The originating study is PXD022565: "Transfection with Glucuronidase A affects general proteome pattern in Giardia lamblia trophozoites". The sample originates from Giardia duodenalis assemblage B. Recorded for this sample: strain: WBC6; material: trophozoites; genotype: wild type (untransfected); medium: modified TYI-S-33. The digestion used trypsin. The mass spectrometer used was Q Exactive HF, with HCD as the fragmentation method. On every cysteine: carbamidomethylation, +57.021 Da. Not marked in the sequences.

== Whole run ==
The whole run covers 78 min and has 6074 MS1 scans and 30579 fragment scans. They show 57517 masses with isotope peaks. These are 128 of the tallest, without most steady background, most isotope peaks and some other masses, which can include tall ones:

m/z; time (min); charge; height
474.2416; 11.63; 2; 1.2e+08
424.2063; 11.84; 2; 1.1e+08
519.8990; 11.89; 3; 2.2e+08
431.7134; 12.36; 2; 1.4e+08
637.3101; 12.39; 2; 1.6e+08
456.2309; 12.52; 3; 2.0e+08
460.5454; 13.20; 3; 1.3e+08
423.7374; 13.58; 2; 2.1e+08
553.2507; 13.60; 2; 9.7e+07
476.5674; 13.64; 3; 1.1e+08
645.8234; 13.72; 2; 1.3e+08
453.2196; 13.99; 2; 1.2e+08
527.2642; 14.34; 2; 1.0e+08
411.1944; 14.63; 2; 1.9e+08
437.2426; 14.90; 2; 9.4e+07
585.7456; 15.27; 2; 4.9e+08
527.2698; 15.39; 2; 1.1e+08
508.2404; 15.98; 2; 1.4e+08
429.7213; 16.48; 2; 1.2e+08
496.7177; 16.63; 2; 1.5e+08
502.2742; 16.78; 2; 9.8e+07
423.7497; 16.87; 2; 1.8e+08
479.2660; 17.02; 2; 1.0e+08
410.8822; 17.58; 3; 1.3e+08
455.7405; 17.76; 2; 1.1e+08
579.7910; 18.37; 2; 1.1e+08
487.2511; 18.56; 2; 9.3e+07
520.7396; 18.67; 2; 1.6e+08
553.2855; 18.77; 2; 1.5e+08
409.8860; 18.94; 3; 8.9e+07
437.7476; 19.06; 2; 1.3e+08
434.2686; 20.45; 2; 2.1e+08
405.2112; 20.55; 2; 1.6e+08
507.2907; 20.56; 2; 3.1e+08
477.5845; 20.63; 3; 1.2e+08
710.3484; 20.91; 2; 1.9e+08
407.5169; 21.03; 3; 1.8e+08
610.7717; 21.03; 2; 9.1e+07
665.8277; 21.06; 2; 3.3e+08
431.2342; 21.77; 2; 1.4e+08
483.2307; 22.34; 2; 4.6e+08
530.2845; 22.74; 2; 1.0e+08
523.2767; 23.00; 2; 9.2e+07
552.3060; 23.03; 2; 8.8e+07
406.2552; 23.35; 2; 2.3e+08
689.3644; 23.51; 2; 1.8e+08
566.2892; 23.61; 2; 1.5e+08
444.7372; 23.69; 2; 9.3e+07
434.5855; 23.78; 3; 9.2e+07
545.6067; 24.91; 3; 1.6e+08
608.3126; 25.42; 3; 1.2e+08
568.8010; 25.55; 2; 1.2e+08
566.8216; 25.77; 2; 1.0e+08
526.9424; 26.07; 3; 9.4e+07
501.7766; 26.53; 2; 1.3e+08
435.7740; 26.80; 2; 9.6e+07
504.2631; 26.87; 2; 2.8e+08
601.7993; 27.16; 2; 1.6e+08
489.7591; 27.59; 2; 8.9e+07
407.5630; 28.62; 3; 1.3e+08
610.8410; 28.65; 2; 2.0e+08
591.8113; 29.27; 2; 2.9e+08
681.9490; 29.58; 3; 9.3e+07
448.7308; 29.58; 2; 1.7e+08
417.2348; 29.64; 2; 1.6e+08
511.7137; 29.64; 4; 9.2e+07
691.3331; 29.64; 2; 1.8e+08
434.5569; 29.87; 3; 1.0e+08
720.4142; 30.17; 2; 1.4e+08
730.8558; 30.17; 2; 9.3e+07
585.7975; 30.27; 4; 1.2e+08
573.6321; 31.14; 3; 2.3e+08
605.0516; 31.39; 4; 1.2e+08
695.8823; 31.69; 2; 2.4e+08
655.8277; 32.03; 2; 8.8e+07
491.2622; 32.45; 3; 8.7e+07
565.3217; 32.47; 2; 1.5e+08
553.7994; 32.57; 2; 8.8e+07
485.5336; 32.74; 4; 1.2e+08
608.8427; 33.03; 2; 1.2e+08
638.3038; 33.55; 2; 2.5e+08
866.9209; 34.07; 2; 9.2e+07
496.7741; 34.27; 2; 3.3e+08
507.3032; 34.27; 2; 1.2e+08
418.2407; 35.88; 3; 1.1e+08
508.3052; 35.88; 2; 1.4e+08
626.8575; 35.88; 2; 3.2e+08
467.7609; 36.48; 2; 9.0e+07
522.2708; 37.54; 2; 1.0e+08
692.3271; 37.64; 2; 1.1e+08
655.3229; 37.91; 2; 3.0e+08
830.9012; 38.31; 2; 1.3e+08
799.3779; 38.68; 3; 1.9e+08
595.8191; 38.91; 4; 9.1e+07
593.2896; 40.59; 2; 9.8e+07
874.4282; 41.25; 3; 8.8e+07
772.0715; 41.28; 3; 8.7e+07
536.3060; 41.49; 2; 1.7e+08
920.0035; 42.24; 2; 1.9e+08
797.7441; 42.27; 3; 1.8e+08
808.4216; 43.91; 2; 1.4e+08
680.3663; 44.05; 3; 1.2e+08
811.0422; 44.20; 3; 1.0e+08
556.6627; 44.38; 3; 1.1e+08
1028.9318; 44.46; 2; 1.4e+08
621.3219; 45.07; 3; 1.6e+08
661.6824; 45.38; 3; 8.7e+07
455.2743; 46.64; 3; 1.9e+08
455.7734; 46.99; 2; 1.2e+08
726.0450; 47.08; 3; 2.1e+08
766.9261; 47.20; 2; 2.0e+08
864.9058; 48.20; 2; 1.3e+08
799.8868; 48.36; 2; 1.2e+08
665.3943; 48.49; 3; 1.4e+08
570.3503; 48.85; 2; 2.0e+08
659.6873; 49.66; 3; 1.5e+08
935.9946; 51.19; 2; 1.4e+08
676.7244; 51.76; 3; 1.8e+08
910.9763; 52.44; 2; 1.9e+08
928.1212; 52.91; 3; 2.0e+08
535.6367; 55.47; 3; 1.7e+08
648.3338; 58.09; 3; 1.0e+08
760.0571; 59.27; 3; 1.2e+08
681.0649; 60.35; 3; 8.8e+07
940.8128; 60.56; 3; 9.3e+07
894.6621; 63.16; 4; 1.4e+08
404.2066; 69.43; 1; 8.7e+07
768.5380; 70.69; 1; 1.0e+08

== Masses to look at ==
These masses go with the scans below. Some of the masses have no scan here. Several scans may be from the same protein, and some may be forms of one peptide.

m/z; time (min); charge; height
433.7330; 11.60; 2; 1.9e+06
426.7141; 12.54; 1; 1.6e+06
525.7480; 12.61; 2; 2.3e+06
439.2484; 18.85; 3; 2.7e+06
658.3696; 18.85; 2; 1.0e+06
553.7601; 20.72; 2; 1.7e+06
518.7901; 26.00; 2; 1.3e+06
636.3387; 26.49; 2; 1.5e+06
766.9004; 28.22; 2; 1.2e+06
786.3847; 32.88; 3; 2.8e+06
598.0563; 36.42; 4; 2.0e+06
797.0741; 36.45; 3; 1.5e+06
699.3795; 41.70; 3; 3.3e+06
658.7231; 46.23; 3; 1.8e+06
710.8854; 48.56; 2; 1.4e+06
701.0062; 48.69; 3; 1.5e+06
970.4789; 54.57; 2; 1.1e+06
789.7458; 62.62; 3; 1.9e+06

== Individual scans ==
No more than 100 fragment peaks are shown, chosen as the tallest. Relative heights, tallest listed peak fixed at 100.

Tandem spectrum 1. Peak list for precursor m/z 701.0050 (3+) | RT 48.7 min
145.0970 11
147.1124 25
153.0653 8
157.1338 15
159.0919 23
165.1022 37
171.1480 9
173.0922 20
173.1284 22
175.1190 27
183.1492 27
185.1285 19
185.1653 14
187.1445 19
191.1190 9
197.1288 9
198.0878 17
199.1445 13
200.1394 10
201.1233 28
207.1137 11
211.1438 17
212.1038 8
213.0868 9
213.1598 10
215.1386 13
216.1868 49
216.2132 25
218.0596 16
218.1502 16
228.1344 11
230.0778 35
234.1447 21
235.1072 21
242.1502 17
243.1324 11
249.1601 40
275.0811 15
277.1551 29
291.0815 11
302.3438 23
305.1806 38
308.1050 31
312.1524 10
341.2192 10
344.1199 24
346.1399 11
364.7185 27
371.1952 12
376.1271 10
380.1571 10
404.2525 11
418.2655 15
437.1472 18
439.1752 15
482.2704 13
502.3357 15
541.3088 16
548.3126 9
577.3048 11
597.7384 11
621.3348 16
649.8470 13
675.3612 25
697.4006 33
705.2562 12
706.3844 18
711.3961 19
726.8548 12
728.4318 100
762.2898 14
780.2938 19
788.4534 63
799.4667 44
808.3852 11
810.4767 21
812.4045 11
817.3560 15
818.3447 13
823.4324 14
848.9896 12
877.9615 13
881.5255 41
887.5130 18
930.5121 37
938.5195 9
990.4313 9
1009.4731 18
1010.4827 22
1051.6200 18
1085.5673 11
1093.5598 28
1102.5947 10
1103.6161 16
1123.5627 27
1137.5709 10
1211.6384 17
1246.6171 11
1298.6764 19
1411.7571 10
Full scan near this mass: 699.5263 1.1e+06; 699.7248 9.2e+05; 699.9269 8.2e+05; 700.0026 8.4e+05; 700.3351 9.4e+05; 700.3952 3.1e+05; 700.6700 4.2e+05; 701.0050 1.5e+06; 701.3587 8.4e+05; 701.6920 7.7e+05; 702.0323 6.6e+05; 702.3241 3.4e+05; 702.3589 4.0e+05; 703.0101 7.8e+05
Peptide: CGSTYAGTPLYMAPETLIR [0.90]
Marked peaks: 728.4318 -> y6, 799.4667 -> y7, 930.5121 -> y8, 364.7185 -> y6 2+, 175.1190 -> y1, 780.2938 -> b8-H2O, 218.0596 -> b2, 502.3357 -> y4, 990.4313 -> b10-H2O
Likely interfering peptide: NDNLSFLSCGIALGVHGTVK (3+, m/z 701.36): 147.1124 -> y1, 230.0778 -> b2, 344.1199 -> b3, 404.2525 -> y4, 541.3088 -> y5, 697.4006 -> y7, 881.5255 -> y9, 1051.6200 -> y11

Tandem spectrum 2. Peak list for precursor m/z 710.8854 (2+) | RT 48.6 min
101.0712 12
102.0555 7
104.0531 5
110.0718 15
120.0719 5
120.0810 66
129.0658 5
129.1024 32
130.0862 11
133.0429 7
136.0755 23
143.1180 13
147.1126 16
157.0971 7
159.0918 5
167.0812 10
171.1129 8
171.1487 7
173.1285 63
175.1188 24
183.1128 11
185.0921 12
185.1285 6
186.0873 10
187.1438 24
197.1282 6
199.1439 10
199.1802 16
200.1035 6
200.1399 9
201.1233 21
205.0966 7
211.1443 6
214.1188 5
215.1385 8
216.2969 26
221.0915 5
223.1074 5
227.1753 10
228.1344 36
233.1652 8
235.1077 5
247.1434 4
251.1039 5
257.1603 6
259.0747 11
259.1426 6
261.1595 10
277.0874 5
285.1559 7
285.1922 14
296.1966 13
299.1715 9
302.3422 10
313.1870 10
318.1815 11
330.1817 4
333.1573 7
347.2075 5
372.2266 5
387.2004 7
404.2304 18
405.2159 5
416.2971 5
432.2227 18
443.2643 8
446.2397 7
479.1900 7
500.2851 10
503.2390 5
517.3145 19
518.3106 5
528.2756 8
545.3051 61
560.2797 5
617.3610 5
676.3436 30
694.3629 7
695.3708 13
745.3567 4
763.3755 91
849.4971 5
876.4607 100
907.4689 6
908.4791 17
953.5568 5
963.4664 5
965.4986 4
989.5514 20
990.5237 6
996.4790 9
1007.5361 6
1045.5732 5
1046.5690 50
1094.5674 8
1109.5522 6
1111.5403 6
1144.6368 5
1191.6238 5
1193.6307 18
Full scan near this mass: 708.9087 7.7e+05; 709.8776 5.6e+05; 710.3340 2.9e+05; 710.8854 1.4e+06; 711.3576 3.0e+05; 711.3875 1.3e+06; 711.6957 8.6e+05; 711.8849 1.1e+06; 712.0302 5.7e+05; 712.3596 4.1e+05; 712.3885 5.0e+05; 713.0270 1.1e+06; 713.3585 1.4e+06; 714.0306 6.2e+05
Peptide: AGVFGIISMPSSVR [0.99]
From: RNase L inhibitor (QR46_1791, A0A132NVX7)
Marked peaks: 876.4607 -> b9, 763.3755 -> y7, 120.0810 -> Imm-F, 173.1285 -> int(IS-CO), 545.3051 -> b6, 1046.5690 -> y10, 228.1344 -> b3, 129.1024 -> int(GV-CO), 676.3436 -> y6, 175.1188 -> y1, 201.1233 -> int(IS), 989.5514 -> y9, 517.3145 -> a6, 1193.6307 -> y11, 404.2304 -> a5, 432.2227 -> b5, 199.1802 -> int(II-CO), 143.1180 -> int(GI-CO), 101.0712 -> a2, 185.0921 -> int(PS), 318.1815 -> int(FGI), 183.1128 -> int(IS-H2O), 227.1753 -> int(II), 167.0812 -> int(PS-H2O), 200.1399 -> a3, 171.1129 -> int(GI), 528.2756 -> y5-NH3, 157.0971 -> int(GV), 205.0966 -> int(FG), 257.1603 -> y2-NH3, 104.0531 -> Imm-M, 129.0658 -> b2, 247.1434 -> int(VF), 745.3567 -> y7-H2O

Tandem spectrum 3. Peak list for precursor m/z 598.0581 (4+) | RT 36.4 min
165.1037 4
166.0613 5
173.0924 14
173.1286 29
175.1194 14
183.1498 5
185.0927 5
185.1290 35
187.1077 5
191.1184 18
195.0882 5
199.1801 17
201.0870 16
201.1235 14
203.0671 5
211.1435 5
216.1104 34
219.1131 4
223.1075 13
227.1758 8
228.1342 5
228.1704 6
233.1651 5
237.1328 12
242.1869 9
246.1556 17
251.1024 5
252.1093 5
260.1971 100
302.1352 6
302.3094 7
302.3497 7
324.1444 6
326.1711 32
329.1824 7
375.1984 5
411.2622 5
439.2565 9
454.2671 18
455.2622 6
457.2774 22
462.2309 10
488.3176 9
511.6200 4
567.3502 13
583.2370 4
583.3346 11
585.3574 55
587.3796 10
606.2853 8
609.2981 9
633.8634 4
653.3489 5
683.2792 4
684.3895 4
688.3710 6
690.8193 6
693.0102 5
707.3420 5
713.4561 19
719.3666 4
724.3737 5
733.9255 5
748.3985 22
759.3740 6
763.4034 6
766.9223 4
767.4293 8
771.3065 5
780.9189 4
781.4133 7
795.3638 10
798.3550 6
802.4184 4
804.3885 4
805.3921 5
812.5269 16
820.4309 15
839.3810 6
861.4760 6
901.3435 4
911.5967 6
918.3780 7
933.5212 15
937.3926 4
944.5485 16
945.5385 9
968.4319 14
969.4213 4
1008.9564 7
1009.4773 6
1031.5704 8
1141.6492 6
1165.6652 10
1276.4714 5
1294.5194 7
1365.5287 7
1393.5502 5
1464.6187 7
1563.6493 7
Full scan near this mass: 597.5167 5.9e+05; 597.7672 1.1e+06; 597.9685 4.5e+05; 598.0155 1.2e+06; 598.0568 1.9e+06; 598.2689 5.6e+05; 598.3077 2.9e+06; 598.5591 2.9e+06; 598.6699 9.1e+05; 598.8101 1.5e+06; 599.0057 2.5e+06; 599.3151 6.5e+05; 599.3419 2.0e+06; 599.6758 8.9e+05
Peptide: IAETYNHSGFQDDVVKPLDIK [0.99]
From: RNase L inhibitor (QR46_1791, A0A132NVX7)
Marked peaks: 260.1971 -> y2, 585.3574 -> y5, 185.1290 -> b2, 326.1711 -> int(PLD), 713.4561 -> y6, 454.2671 -> int(KPLD), 812.5269 -> y7, 567.3502 -> y5-H2O, 242.1869 -> y2-H2O, 439.2565 -> int(PLDI), 1141.6492 -> y10, 302.1352 -> int(AET), 911.5967 -> y8, 759.3740 -> y20 3+, 780.9189 -> y14 2+

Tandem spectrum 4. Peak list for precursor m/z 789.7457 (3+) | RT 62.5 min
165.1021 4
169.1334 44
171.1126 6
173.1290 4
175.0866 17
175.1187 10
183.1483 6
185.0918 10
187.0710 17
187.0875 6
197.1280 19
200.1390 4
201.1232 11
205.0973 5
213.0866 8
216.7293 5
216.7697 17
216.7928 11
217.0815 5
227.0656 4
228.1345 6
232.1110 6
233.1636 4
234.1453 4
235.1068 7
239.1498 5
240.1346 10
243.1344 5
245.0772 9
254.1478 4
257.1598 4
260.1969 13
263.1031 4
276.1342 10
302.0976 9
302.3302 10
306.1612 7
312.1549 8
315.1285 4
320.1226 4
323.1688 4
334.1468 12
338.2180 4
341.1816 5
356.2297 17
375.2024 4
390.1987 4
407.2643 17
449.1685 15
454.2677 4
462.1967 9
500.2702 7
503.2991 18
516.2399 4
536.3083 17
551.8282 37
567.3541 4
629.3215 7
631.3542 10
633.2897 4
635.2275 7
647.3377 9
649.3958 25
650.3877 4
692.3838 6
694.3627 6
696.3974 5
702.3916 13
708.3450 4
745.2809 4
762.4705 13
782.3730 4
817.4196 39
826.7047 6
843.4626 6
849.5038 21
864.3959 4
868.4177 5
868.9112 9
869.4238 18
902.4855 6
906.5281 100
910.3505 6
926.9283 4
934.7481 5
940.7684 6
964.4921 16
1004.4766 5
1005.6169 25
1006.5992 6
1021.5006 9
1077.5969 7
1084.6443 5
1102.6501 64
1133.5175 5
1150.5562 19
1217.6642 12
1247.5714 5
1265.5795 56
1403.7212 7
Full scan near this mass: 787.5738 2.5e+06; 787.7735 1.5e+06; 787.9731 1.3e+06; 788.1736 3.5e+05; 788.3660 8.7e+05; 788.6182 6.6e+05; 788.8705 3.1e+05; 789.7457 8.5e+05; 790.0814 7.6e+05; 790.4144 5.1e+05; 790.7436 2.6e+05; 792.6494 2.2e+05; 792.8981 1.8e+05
Peptide: KQVFQADFGEDPVGSIIEFLK [0.99]
Marked peaks: 906.5281 -> y8, 1102.6501 -> y10, 1265.5795 -> b11, 169.1334 -> int(PV-CO), 817.4196 -> b7, 551.8282 -> y10 2+, 649.3958 -> y5, 849.5038 -> y7, 197.1280 -> int(PV), 1150.5562 -> b10, 503.2991 -> b4, 407.2643 -> y3, 356.2297 -> b3, 536.3083 -> y4, 187.0710 -> int(AD), 964.4921 -> b8, 449.1685 -> int(DFGE), 702.3916 -> b6, 260.1969 -> y2, 762.4705 -> y6, 1217.6642 -> y11, 201.1232 -> int(SI), 185.0918 -> int(DP-CO), 240.1346 -> b2-NH3, 276.1342 -> int(FQ), 631.3542 -> b5, 1021.5006 -> b9, 302.0976 -> int(GED), 245.0772 -> int(ED), 462.1967 -> int(FQAD), 213.0866 -> int(DP), 312.1549 -> int(DPV), 235.1068 -> int(DF-CO), 1403.7212 -> y13, 228.1345 -> int(QV), 1247.5714 -> b11-H2O, 205.0973 -> int(FG), 243.1344 -> int(IE), 1084.6443 -> y10-H2O, 341.1816 -> int(PVGS), 239.1498 -> b2-H2O, 1004.4766 -> b9-NH3, 217.0815 -> int(ED-CO), 1133.5175 -> b10-NH3, 454.2677 -> int(PVGSI), 375.2024 -> int(QVF), 263.1031 -> int(DF), 633.2897 -> b11 2+, 320.1226 -> int(DFG), 257.1598 -> b2, 390.1987 -> int(IEF), 227.0656 -> int(ED-H2O), 173.1290 -> int(SI-CO), 200.1390 -> int(QV-CO), 338.2180 -> b3-H2O, 254.1478 -> int(PVG), 315.1285 -> int(QAD)

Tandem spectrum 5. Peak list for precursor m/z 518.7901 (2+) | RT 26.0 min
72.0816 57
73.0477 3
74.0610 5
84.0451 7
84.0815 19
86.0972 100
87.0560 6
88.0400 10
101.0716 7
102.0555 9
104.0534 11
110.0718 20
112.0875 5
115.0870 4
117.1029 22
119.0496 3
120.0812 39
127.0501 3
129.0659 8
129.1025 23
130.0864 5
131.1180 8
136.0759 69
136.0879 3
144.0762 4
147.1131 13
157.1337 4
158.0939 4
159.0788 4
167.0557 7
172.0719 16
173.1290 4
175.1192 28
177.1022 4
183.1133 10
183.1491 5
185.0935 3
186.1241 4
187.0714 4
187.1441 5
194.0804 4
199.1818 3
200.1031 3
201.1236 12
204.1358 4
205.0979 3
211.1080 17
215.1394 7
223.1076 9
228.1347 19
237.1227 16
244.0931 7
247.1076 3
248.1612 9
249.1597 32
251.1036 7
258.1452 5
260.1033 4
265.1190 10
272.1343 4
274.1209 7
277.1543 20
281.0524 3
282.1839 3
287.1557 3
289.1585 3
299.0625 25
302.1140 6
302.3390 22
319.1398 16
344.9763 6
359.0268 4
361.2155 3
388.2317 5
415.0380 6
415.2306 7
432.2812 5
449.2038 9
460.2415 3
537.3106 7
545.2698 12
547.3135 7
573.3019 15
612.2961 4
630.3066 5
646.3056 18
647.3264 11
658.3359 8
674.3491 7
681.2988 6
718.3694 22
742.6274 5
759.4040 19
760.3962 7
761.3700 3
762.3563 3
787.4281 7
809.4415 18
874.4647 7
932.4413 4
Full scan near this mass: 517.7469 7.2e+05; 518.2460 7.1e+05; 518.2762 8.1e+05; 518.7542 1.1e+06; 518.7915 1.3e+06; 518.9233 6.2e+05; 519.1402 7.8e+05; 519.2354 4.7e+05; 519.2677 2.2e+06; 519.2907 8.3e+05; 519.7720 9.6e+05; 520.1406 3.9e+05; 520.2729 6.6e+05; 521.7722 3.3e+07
Peptide: VQYVDAITK [0.60]
From: RNase L inhibitor (QR46_1791, A0A132NVX7), if the peptide is right
Marked peaks: 86.0972 -> Imm-L/I, 136.0759 -> Imm-Y, 72.0816 -> Imm-V, 129.1025 -> y1-H2O, 84.0815 -> Imm-K-NH3, 228.1347 -> b2, 809.4415 -> y7, 211.1080 -> b2-NH3, 147.1131 -> y1, 88.0400 -> Imm-D, 449.2038 -> int(YVDA), 248.1612 -> y2, 547.3135 -> y5, 101.0716 -> Imm-Q, 84.0451 -> Imm-Q-NH3, 74.0610 -> Imm-T, 130.0864 -> y1-NH3, 432.2812 -> y4
Likely interfering peptide: NGFAQMVNR (2+, m/z 518.75): 172.0719 -> b2, 175.1192 -> y1, 319.1398 -> b3, 388.2317 -> y3, 647.3264 -> y5, 718.3694 -> y6

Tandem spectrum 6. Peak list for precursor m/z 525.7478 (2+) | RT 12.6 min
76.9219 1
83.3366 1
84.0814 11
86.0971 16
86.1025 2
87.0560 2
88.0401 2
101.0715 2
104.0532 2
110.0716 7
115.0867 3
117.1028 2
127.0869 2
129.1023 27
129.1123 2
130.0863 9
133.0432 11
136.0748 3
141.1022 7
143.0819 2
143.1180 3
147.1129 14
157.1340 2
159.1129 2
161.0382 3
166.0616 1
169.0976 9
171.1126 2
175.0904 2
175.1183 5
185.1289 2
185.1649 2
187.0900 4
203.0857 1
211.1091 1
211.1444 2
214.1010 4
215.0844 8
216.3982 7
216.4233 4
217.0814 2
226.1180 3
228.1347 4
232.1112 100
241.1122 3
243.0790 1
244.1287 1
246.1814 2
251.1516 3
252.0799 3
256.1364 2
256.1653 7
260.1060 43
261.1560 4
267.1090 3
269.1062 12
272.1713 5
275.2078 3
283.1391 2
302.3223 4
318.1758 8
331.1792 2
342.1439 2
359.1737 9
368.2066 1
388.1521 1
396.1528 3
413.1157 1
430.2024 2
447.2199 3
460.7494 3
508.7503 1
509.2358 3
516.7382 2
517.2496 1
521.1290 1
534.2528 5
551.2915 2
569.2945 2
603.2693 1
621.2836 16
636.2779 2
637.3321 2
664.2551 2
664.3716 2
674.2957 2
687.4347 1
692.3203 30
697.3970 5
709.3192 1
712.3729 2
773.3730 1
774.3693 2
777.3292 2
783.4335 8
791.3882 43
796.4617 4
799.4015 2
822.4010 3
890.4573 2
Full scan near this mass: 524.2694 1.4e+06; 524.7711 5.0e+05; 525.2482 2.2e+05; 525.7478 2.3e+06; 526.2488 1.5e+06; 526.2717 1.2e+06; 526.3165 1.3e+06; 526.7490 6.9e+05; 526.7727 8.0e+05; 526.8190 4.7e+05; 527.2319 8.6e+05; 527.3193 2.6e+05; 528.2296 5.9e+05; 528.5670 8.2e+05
Peptide: CVVASSEGNK [0.99]
From: RNase L inhibitor (QR46_1791, A0A132NVX7)
Marked peaks: 232.1112 -> a2, 791.3882 -> y8, 260.1060 -> b2, 692.3203 -> y7, 129.1023 -> y1-H2O, 621.2836 -> y6, 147.1129 -> y1, 84.0814 -> Imm-K-NH3, 133.0432 -> a1, 359.1737 -> b3, 130.0863 -> y1-NH3, 318.1758 -> y3, 534.2528 -> y5, 261.1560 -> y2, 143.1180 -> int(VA-CO), 447.2199 -> y4, 774.3693 -> y8-NH3, 890.4573 -> y9, 87.0560 -> Imm-N, 171.1126 -> int(VA), 516.7382 -> parent-H2O 2+, 331.1792 -> a3, 217.0814 -> int(SE), 244.1287 -> y2-NH3, 603.2693 -> y6-H2O, 773.3730 -> y8-H2O

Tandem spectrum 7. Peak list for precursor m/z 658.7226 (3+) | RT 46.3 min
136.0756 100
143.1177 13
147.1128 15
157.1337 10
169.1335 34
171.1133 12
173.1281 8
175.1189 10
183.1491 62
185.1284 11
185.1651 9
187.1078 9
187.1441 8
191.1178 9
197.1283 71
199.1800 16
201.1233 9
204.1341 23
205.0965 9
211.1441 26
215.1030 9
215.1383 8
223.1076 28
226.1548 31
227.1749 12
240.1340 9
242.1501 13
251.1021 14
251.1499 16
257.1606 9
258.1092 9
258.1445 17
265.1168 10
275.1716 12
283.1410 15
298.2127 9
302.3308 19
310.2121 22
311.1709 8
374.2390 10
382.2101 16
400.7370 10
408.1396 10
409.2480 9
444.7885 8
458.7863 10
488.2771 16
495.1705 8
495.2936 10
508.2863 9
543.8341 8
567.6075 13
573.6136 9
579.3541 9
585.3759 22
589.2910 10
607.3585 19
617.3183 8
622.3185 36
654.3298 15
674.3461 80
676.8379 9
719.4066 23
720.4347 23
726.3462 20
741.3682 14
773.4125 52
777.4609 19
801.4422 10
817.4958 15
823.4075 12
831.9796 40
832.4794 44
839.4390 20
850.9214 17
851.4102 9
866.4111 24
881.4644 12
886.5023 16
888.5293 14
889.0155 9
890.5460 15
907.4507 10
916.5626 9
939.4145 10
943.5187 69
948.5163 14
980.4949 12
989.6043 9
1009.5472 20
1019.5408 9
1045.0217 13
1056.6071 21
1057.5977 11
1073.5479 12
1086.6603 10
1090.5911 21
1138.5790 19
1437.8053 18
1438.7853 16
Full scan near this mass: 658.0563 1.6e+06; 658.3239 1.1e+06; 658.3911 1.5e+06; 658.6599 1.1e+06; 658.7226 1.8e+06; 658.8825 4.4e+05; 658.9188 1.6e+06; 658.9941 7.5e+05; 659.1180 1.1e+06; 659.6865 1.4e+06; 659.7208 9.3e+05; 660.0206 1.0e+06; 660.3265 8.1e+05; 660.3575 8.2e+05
Peptide: VPIPKPGQVLGLVGENGIGK with an M+2 precursor [0.99]
From: RNase L inhibitor (QR46_1791, A0A132NVX7)
Marked peaks: 674.3461 -> y7, 197.1283 -> b2, 943.5187 -> y10, 773.4125 -> y8, 832.4794 -> y17 2+ 13C, 831.9796 -> y17 2+, 169.1335 -> a2, 204.1341 -> y2, 719.4066 -> y15 2+, 310.2121 -> b3, 1056.6071 -> y11, 607.3585 -> int(PKPGQV), 1437.8053 -> y15, 382.2101 -> int(PGQV), 488.2771 -> y5, 886.5023 -> y9, 147.1128 -> y1, 283.1410 -> int(PGQ), 817.4958 -> b8, 888.5293 -> y18 2+, 1086.6603 -> b11, 374.2390 -> y4, 458.7863 -> b9 2+, 495.2936 -> int(PGQVL), 400.7370 -> b8-NH3 2+, 409.2480 -> b8 2+, 508.2863 -> int(PKPGQ), 187.1078 -> y2-NH3, 916.5626 -> b9, 617.3183 -> y6, 543.8341 -> b11 2+

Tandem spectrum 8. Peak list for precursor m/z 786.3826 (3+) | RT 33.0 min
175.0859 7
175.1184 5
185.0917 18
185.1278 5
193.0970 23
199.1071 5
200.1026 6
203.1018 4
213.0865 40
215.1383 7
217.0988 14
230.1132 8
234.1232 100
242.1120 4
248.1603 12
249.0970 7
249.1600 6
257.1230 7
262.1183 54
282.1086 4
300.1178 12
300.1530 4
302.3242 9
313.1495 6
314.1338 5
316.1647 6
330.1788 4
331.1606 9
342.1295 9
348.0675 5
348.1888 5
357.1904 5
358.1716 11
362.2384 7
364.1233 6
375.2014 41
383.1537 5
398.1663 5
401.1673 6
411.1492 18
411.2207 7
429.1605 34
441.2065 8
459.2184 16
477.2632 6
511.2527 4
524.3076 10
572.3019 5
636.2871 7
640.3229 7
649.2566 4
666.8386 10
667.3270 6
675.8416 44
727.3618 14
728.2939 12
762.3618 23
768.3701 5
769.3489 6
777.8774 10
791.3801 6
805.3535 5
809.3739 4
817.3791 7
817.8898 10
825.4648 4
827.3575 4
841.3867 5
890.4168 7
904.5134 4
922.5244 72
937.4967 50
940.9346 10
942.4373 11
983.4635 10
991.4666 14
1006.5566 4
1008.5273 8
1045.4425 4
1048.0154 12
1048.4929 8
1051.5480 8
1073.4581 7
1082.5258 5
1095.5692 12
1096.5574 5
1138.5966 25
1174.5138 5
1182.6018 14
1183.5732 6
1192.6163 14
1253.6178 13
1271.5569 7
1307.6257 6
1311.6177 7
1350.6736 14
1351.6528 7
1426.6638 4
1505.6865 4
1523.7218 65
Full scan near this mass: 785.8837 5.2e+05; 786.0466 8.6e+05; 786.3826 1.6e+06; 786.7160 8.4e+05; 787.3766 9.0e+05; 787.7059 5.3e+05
Peptide: NFITTGAQPDESSAPLSYDSKK with an M+1 precursor [0.99]
Marked peaks: 234.1232 -> a2, 1523.7218 -> y14, 262.1183 -> b2, 937.4967 -> y8, 375.2014 -> b3, 213.0865 -> int(PD), 429.1605 -> int(PDES), 762.3618 -> y14 2+, 185.0917 -> int(PD-CO), 459.2184 -> b4-NH3, 991.4666 -> y19 2+, 727.3618 -> y6, 1182.6018 -> y11, 1095.5692 -> y10, 1048.0154 -> y20 2+, 358.1716 -> b3-NH3, 817.8898 -> y15-NH3 2+, 940.9346 -> y18 2+, 342.1295 -> int(PDE), 331.1606 -> int(DSK), 230.1132 -> int(TGA), 1008.5273 -> y9, 362.2384 -> y3, 890.4168 -> y17 2+, 1311.6177 -> y12, 640.3229 -> y5, 817.3791 -> y15-H2O 2+, 215.1383 -> int(IT), 257.1230 -> int(GAQ), 477.2632 -> y4, 200.1026 -> int(AQ), 313.1495 -> int(DSK-H2O), 357.1904 -> b3-H2O, 1505.6865 -> y14-H2O, 203.1018 -> int(TT), 1426.6638 -> y13

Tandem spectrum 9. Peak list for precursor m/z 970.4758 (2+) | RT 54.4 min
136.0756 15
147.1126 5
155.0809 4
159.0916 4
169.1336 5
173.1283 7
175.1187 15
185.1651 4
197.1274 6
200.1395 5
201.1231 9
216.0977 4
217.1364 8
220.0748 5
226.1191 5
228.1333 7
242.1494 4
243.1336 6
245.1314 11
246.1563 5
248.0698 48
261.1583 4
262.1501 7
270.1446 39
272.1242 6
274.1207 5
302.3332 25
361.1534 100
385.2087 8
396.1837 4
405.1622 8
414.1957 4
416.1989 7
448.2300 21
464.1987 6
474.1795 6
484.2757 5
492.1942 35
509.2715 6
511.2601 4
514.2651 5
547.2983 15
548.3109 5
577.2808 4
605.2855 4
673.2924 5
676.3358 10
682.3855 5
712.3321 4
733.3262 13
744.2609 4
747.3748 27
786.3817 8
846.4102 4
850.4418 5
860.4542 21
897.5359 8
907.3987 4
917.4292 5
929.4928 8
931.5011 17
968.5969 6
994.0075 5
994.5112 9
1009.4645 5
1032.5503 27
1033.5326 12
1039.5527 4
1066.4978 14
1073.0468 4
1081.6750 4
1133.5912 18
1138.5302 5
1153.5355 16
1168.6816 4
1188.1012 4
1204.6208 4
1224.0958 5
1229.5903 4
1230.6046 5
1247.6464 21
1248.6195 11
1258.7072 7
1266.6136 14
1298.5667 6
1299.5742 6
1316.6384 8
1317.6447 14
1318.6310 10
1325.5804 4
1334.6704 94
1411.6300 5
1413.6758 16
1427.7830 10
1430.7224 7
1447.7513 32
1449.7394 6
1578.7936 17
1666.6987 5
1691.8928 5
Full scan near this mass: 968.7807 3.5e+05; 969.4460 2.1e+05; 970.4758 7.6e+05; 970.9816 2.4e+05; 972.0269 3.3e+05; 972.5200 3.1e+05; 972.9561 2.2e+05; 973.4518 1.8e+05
Peptide: SCLMISNTTAIAEVWSR with an M+1 precursor [0.90]
From: Tubulin alpha chain (QR46_0176, A0A132P0L0)
Marked peaks: 361.1534 -> b3, 1334.6704 -> y12, 248.0698 -> b2, 492.1942 -> b4, 1447.7513 -> y13, 1032.5503 -> y9, 747.3748 -> y6, 1247.6464 -> y11, 448.2300 -> y3, 860.4542 -> y7, 1133.5912 -> y10, 1578.7936 -> y14, 931.5011 -> y8, 547.2983 -> y4, 175.1187 -> y1, 1317.6447 -> y12-NH3, 245.1314 -> int(LM), 676.3358 -> y5, 201.1231 -> int(IS), 217.1364 -> int(LM-CO), 405.1622 -> int(CLM), 385.2087 -> int(AIAE), 262.1501 -> y2, 1430.7224 -> y13-NH3, 173.1283 -> int(IS-CO), 474.1795 -> b4-H2O, 464.1987 -> a4, 220.0748 -> a2, 1691.8928 -> y15, 274.1207 -> int(CL), 1230.6046 -> y11-NH3, 605.2855 -> b5, 216.0977 -> int(NT), 577.2808 -> a5, 907.3987 -> b8, 159.0916 -> Imm-W

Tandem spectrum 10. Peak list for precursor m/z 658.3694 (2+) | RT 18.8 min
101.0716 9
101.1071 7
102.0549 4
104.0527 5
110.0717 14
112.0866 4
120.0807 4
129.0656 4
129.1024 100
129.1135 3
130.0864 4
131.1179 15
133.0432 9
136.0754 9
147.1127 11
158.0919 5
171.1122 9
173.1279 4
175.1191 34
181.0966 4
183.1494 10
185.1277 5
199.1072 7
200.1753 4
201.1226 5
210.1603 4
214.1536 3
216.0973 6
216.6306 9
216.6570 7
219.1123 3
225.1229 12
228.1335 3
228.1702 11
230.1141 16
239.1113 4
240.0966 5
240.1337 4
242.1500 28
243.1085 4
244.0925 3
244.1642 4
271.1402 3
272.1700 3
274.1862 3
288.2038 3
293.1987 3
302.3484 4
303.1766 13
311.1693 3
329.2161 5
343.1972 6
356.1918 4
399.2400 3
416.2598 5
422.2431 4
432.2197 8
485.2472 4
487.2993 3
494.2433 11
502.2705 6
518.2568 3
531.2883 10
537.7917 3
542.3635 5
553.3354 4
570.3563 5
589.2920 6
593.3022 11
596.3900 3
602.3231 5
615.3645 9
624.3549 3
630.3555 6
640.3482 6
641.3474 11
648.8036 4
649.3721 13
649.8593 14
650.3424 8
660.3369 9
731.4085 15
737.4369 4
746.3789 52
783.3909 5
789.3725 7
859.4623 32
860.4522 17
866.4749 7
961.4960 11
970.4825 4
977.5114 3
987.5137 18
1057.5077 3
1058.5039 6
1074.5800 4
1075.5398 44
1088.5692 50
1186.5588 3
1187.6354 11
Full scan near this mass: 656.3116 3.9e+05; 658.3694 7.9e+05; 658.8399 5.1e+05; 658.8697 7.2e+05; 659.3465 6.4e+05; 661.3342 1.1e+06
Peptide: KVTQLSGGELQR [0.99]
From: RNase L inhibitor (QR46_1791, A0A132NVX7)
Marked peaks: 746.3789 -> y7, 1088.5692 -> y10, 175.1191 -> y1, 859.4623 -> y8, 987.5137 -> y9, 649.8593 -> parent-NH3 2+, 303.1766 -> y2, 649.3721 -> parent-H2O 2+, 1187.6354 -> y11, 228.1702 -> b2, 101.0716 -> Imm-Q, 101.1071 -> a1, 343.1972 -> int(TQL), 416.2598 -> y3, 329.2161 -> b3, 570.3563 -> b5, 542.3635 -> a5, 602.3231 -> y5, 158.0919 -> y1-NH3, 112.0866 -> Imm-R-NH3, 553.3354 -> b5-NH3, 200.1753 -> a2, 102.0549 -> Imm-E, 210.1603 -> b2-H2O, 970.4825 -> y9-NH3, 244.0925 -> int(GGE), 129.1135 -> Imm-R, 399.2400 -> y3-NH3
Likely interfering peptide: IQNTETVVEQR (2+, m/z 658.84): 242.1500 -> b2, 356.1918 -> b3, 432.2197 -> y3, 531.2883 -> y4, 630.3555 -> y5, 961.4960 -> y8, 1075.5398 -> y9

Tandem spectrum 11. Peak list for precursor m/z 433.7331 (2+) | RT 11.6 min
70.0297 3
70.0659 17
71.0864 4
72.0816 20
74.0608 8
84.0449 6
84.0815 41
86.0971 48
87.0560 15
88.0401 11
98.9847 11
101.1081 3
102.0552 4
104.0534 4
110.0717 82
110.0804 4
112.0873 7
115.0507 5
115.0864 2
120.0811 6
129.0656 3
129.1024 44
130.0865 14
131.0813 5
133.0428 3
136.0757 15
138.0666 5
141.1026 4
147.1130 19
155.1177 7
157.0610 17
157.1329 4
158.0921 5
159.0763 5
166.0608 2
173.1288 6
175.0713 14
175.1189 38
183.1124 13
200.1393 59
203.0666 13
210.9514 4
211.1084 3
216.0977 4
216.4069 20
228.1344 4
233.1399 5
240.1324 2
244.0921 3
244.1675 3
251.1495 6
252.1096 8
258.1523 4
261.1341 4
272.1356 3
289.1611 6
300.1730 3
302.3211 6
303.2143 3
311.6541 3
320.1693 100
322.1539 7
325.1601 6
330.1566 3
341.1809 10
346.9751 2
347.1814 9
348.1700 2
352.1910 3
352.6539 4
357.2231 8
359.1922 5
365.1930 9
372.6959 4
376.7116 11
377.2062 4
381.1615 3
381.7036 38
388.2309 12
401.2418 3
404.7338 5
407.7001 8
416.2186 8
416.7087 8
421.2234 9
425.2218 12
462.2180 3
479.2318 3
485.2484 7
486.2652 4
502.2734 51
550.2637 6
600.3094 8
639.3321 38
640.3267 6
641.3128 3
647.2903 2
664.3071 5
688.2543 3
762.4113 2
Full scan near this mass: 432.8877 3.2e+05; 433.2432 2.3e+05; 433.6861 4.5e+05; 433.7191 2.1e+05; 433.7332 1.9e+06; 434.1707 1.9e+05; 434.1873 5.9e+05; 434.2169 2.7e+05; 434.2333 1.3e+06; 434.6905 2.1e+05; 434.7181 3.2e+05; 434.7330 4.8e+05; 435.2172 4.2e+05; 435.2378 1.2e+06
Peptide: NLHNVNR [0.99]
Marked peaks: 320.1693 -> y5 2+, 110.0717 -> Imm-H, 200.1393 -> a2, 502.2734 -> y4, 86.0971 -> Imm-L/I, 639.3321 -> y5, 175.1189 -> y1, 72.0816 -> Imm-V, 87.0560 -> a1, 425.2218 -> parent-NH3 2+, 388.2309 -> y3, 376.7116 -> y6 2+, 347.1814 -> b3-H2O, 365.1930 -> b3, 252.1096 -> int(HN), 485.2484 -> y4-NH3, 112.0873 -> Imm-R-NH3, 289.1611 -> y2, 251.1495 -> int(LH), 158.0921 -> y1-NH3, 228.1344 -> b2, 272.1356 -> y2-NH3, 311.6541 -> y5-NH3 2+, 211.1084 -> b2-NH3, 479.2318 -> b4, 348.1700 -> b3-NH3

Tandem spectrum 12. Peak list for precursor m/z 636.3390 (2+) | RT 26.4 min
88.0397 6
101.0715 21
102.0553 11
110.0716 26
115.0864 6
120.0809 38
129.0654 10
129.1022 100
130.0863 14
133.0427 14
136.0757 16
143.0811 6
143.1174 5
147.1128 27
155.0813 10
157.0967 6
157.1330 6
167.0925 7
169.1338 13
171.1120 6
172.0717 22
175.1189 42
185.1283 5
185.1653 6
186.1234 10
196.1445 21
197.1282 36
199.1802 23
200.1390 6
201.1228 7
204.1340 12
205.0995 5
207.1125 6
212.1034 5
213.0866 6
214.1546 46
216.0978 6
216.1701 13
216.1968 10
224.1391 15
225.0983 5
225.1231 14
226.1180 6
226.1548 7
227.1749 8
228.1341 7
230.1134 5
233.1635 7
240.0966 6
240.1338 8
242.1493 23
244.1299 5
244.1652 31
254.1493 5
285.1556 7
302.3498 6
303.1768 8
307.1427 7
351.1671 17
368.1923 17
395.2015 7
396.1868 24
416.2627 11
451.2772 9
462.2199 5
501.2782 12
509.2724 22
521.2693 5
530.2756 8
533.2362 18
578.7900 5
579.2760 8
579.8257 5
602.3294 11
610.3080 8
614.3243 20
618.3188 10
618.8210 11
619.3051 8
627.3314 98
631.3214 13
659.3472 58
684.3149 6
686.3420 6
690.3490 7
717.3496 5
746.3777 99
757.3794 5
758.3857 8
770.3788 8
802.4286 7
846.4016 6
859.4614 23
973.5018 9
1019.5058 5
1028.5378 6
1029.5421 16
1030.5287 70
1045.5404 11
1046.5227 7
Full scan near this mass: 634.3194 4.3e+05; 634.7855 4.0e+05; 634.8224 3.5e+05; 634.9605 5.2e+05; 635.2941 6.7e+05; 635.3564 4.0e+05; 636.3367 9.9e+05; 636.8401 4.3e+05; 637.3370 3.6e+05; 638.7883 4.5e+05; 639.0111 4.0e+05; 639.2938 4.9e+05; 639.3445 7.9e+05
Peptide: QLGNLSGGELQR [0.99]
From: RNase L inhibitor (QR46_1791, A0A132NVX7)
Marked peaks: 746.3777 -> y7, 627.3314 -> parent-H2O 2+, 1030.5287 -> y10, 659.3472 -> y6, 214.1546 -> a2, 175.1189 -> y1, 396.1868 -> b4-NH3, 242.1493 -> b2, 859.4614 -> y8, 509.2724 -> b5-NH3, 101.0715 -> a1, 224.1391 -> b2-H2O, 225.1231 -> b2-NH3, 102.0553 -> Imm-E, 416.2627 -> y3, 602.3294 -> y5, 973.5018 -> y9, 303.1768 -> y2, 285.1556 -> int(LGN), 395.2015 -> b4-H2O

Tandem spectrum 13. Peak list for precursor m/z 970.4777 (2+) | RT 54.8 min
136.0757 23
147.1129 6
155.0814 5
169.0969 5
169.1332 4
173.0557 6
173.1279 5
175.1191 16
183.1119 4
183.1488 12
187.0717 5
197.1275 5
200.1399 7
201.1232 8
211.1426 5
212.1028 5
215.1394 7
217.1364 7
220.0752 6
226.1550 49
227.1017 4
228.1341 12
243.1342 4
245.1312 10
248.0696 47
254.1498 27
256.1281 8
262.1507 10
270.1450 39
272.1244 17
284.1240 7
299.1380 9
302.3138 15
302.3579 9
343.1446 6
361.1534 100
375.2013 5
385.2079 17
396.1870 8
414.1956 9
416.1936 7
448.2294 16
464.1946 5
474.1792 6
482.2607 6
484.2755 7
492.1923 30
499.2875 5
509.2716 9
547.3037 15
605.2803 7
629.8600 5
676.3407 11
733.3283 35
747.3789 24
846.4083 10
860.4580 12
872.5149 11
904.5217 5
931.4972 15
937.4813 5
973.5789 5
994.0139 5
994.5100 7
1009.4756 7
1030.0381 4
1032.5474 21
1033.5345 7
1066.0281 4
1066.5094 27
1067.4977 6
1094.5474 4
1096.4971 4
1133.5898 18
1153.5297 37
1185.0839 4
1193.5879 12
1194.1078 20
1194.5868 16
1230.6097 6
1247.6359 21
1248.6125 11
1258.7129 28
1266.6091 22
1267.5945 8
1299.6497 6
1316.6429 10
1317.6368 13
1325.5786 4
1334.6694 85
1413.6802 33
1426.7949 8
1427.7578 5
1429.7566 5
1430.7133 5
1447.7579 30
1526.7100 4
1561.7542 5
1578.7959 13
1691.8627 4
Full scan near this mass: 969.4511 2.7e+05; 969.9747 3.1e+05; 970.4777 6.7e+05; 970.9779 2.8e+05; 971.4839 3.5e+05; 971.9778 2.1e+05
Peptide: EGINIFLSGYLPSENMR [0.90]
From: RNase L inhibitor (QR46_1791, A0A132NVX7)
Marked peaks: 1153.5297 -> y10, 733.3283 -> y6, 1413.6802 -> y12, 1066.5094 -> y9, 136.0757 -> Imm-Y, 1266.6091 -> y11, 175.1191 -> y1, 931.4972 -> b9, 1248.6125 -> y11-H2O, 846.4083 -> y7, 414.1956 -> b4, 509.2716 -> b5-H2O, 396.1870 -> b4-H2O, 1009.4756 -> y8, 187.0717 -> b2, 375.2013 -> int(NIF), 1094.5474 -> b10
Likely interfering peptide: SCLMISNTTAIAEVWSR (2+, m/z 969.97): 248.0696 -> b2, 262.1507 -> y2, 361.1534 -> b3, 448.2294 -> y3, 492.1923 -> b4, 605.2803 -> b5, 676.3407 -> y5, 747.3789 -> y6, 860.4580 -> y7, 1032.5474 -> y9, 1133.5898 -> y10, 1247.6359 -> y11, 1334.6694 -> y12, 1447.7579 -> y13, 1578.7959 -> y14

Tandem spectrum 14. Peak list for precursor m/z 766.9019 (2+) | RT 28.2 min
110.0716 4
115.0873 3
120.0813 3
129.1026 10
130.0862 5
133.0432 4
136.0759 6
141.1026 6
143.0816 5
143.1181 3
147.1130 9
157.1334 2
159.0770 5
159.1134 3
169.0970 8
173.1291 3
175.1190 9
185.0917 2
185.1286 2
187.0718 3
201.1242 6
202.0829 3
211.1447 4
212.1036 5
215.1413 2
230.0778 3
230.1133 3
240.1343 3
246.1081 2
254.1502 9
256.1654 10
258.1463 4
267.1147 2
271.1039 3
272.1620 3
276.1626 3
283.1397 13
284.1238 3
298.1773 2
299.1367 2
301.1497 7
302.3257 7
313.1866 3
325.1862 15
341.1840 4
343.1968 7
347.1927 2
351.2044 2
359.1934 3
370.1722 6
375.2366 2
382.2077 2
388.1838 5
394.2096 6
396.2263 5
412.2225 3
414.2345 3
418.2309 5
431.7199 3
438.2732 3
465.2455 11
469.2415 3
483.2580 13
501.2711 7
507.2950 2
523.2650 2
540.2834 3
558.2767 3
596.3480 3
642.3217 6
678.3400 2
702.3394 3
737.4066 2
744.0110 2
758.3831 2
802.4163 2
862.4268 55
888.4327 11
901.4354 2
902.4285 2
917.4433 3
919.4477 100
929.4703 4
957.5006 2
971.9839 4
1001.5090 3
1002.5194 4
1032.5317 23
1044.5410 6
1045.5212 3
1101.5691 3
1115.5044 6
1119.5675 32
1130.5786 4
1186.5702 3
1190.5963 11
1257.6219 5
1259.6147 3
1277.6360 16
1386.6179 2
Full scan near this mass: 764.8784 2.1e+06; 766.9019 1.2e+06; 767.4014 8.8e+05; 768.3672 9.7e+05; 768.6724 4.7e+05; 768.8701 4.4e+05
Peptide: AAISASLGPSSSEVTR [0.99]
Marked peaks: 919.4477 -> y9, 862.4268 -> y8, 1119.5675 -> y11, 1032.5317 -> y10, 1277.6360 -> y13, 325.1862 -> b4-H2O, 483.2580 -> b6-H2O, 1190.5963 -> y12, 256.1654 -> b3, 175.1190 -> y1, 254.1502 -> int(AIS-H2O), 343.1968 -> b4, 501.2711 -> b6, 201.1242 -> int(IS), 396.2263 -> b5-H2O, 159.0770 -> int(SA), 1257.6219 -> b14, 143.0816 -> b2, 258.1463 -> int(SLG), 173.1291 -> int(IS-CO), 115.0873 -> a2, 431.7199 -> y8 2+, 596.3480 -> b7-H2O, 359.1934 -> int(ISAS), 272.1620 -> int(AIS), 276.1626 -> y2, 1259.6147 -> y13-H2O, 1101.5691 -> y11-H2O, 414.2345 -> b5, 240.1343 -> int(SLG-H2O), 902.4285 -> y9-NH3, 678.3400 -> y6, 901.4354 -> y9-H2O, 375.2366 -> y3, 185.0917 -> int(PS), 758.3831 -> parent-NH3 2+, 185.1286 -> int(AI), 246.1081 -> int(SAS), 157.1334 -> int(AI-CO)

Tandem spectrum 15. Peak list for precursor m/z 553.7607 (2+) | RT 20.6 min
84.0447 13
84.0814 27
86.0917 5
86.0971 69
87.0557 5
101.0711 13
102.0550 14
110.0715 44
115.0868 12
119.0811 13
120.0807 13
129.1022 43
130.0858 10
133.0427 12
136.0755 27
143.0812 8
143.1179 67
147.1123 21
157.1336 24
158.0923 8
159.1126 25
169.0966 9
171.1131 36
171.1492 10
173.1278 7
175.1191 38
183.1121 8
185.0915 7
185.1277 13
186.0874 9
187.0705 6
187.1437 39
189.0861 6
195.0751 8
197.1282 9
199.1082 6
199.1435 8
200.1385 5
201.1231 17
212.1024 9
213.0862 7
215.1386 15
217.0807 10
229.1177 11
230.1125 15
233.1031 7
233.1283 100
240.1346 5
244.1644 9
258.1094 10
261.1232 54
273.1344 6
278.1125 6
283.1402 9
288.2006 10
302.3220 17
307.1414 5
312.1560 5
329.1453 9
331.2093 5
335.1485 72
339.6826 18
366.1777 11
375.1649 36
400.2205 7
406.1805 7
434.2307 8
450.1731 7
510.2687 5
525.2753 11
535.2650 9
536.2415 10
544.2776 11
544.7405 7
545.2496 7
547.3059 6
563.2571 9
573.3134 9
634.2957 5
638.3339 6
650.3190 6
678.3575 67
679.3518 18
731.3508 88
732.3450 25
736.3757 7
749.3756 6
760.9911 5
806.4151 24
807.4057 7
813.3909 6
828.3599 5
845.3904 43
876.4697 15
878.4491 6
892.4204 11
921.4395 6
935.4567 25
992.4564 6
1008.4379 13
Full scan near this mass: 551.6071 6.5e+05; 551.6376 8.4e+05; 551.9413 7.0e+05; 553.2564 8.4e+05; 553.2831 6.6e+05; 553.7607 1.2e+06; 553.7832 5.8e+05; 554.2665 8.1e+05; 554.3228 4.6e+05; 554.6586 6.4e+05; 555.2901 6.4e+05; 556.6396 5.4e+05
Peptide: PYNPALDCR with an M+1 precursor [0.99]
From: Uncharacterized protein (QR46_1692, A0A132NW65)
Marked peaks: 233.1283 -> a2, 731.3508 -> y6, 335.1485 -> y2, 86.0971 -> Imm-L/I, 261.1232 -> b2, 845.3904 -> y7, 175.1191 -> y1, 375.1649 -> b3, 136.0755 -> Imm-Y, 1008.4379 -> y8, 133.0427 -> Imm-C(cam), 366.1777 -> y6 2+, 283.1402 -> int(NPA), 563.2571 -> y4, 158.0923 -> y1-NH3, 545.2496 -> y4-H2O, 544.7405 -> parent-NH3 2+, 450.1731 -> y3, 638.3339 -> b6-H2O, 828.3599 -> y7-NH3, 87.0557 -> Imm-N, 634.2957 -> y5

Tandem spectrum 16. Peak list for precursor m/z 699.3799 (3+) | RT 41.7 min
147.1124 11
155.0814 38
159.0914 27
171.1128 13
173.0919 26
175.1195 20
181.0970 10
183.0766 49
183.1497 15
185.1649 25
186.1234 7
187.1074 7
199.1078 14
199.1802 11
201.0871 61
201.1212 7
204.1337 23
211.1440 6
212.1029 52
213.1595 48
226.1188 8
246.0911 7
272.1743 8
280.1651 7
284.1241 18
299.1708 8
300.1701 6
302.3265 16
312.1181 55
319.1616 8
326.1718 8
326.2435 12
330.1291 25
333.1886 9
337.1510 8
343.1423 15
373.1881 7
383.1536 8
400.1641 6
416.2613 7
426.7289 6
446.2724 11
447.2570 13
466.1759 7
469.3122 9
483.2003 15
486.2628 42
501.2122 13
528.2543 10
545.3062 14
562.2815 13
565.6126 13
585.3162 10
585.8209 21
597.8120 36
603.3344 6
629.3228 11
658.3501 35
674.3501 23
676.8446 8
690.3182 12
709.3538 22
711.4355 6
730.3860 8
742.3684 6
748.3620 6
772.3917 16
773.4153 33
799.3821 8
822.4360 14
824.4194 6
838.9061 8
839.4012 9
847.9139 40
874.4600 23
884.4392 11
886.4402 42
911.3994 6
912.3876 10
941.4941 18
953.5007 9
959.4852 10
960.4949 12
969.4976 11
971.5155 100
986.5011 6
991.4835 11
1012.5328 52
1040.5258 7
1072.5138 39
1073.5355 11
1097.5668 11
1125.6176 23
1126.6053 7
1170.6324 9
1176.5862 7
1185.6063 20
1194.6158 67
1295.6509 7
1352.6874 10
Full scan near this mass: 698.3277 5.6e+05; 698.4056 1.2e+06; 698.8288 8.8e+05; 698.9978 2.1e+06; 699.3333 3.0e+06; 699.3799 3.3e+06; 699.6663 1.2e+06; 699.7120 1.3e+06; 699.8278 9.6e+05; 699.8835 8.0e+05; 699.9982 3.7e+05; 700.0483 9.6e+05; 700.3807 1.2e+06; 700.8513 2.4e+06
Peptide: KAVAVLEDDALPTVEEIQR [0.99]
Marked peaks: 971.5155 -> y8, 1012.5328 -> b10, 486.2628 -> y8 2+, 773.4153 -> y6, 874.4600 -> y7, 674.3501 -> y5, 1125.6176 -> b11, 175.1195 -> y1, 941.4941 -> b9, 545.3062 -> y4, 469.3122 -> b5, 953.5007 -> y8-H2O, 416.2613 -> y3, 603.3344 -> b12-NH3 2+, 711.4355 -> b7
Likely interfering peptide: EAEAPNMGTPGAFLFDKDGK (3+, m/z 699.00): 147.1124 -> y1, 201.0871 -> b2, 204.1337 -> y2, 319.1616 -> y3, 330.1291 -> b3, 447.2570 -> y4, 562.2815 -> y5, 709.3538 -> y6, 822.4360 -> y7, 969.4976 -> y8, 1097.5668 -> y10, 1194.6158 -> y11, 1352.6874 -> y13

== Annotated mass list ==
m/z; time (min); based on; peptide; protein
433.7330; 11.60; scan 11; NLHNVNR; -
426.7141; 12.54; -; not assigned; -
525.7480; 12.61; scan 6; CVVASSEGNK; RNase L inhibitor (A0A132NVX7)
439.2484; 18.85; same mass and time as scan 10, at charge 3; KVTQLSGGELQR; RNase L inhibitor (A0A132NVX7)
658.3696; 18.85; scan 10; KVTQLSGGELQR; RNase L inhibitor (A0A132NVX7)
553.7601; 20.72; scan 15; PYNPALDCR with an M+1 precursor; Uncharacterized protein (A0A132NW65)
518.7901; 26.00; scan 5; VQYVDAITK (uncertain); RNase L inhibitor (A0A132NVX7), if the peptide is right
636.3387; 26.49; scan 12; QLGNLSGGELQR; RNase L inhibitor (A0A132NVX7)
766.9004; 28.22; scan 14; AAISASLGPSSSEVTR; -
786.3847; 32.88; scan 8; NFITTGAQPDESSAPLSYDSKK with an M+1 precursor; -
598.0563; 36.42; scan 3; IAETYNHSGFQDDVVKPLDIK; RNase L inhibitor (A0A132NVX7)
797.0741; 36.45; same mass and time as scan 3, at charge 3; IAETYNHSGFQDDVVKPLDIK; RNase L inhibitor (A0A132NVX7)
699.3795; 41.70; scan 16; KAVAVLEDDALPTVEEIQR; -
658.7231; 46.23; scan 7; VPIPKPGQVLGLVGENGIGK with an M+2 precursor; RNase L inhibitor (A0A132NVX7)
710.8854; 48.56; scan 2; AGVFGIISMPSSVR; RNase L inhibitor (A0A132NVX7)
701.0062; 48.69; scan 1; CGSTYAGTPLYMAPETLIR; -
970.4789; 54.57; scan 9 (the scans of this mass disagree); SCLMISNTTAIAEVWSR with an M+1 precursor; Tubulin alpha chain (A0A132P0L0)
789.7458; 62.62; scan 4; KQVFQADFGEDPVGSIIEFLK; -

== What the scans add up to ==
- Scans 2, 3, 6, 7, 10, 12 and 13: 7 peptides of RNase L inhibitor (QR46_1791, A0A132NVX7). These scans cover residues 43-52, 103-122, 224-235, 306-336, 505-525 and 531-542 of its 675 residues. Scan 5 may belong here too.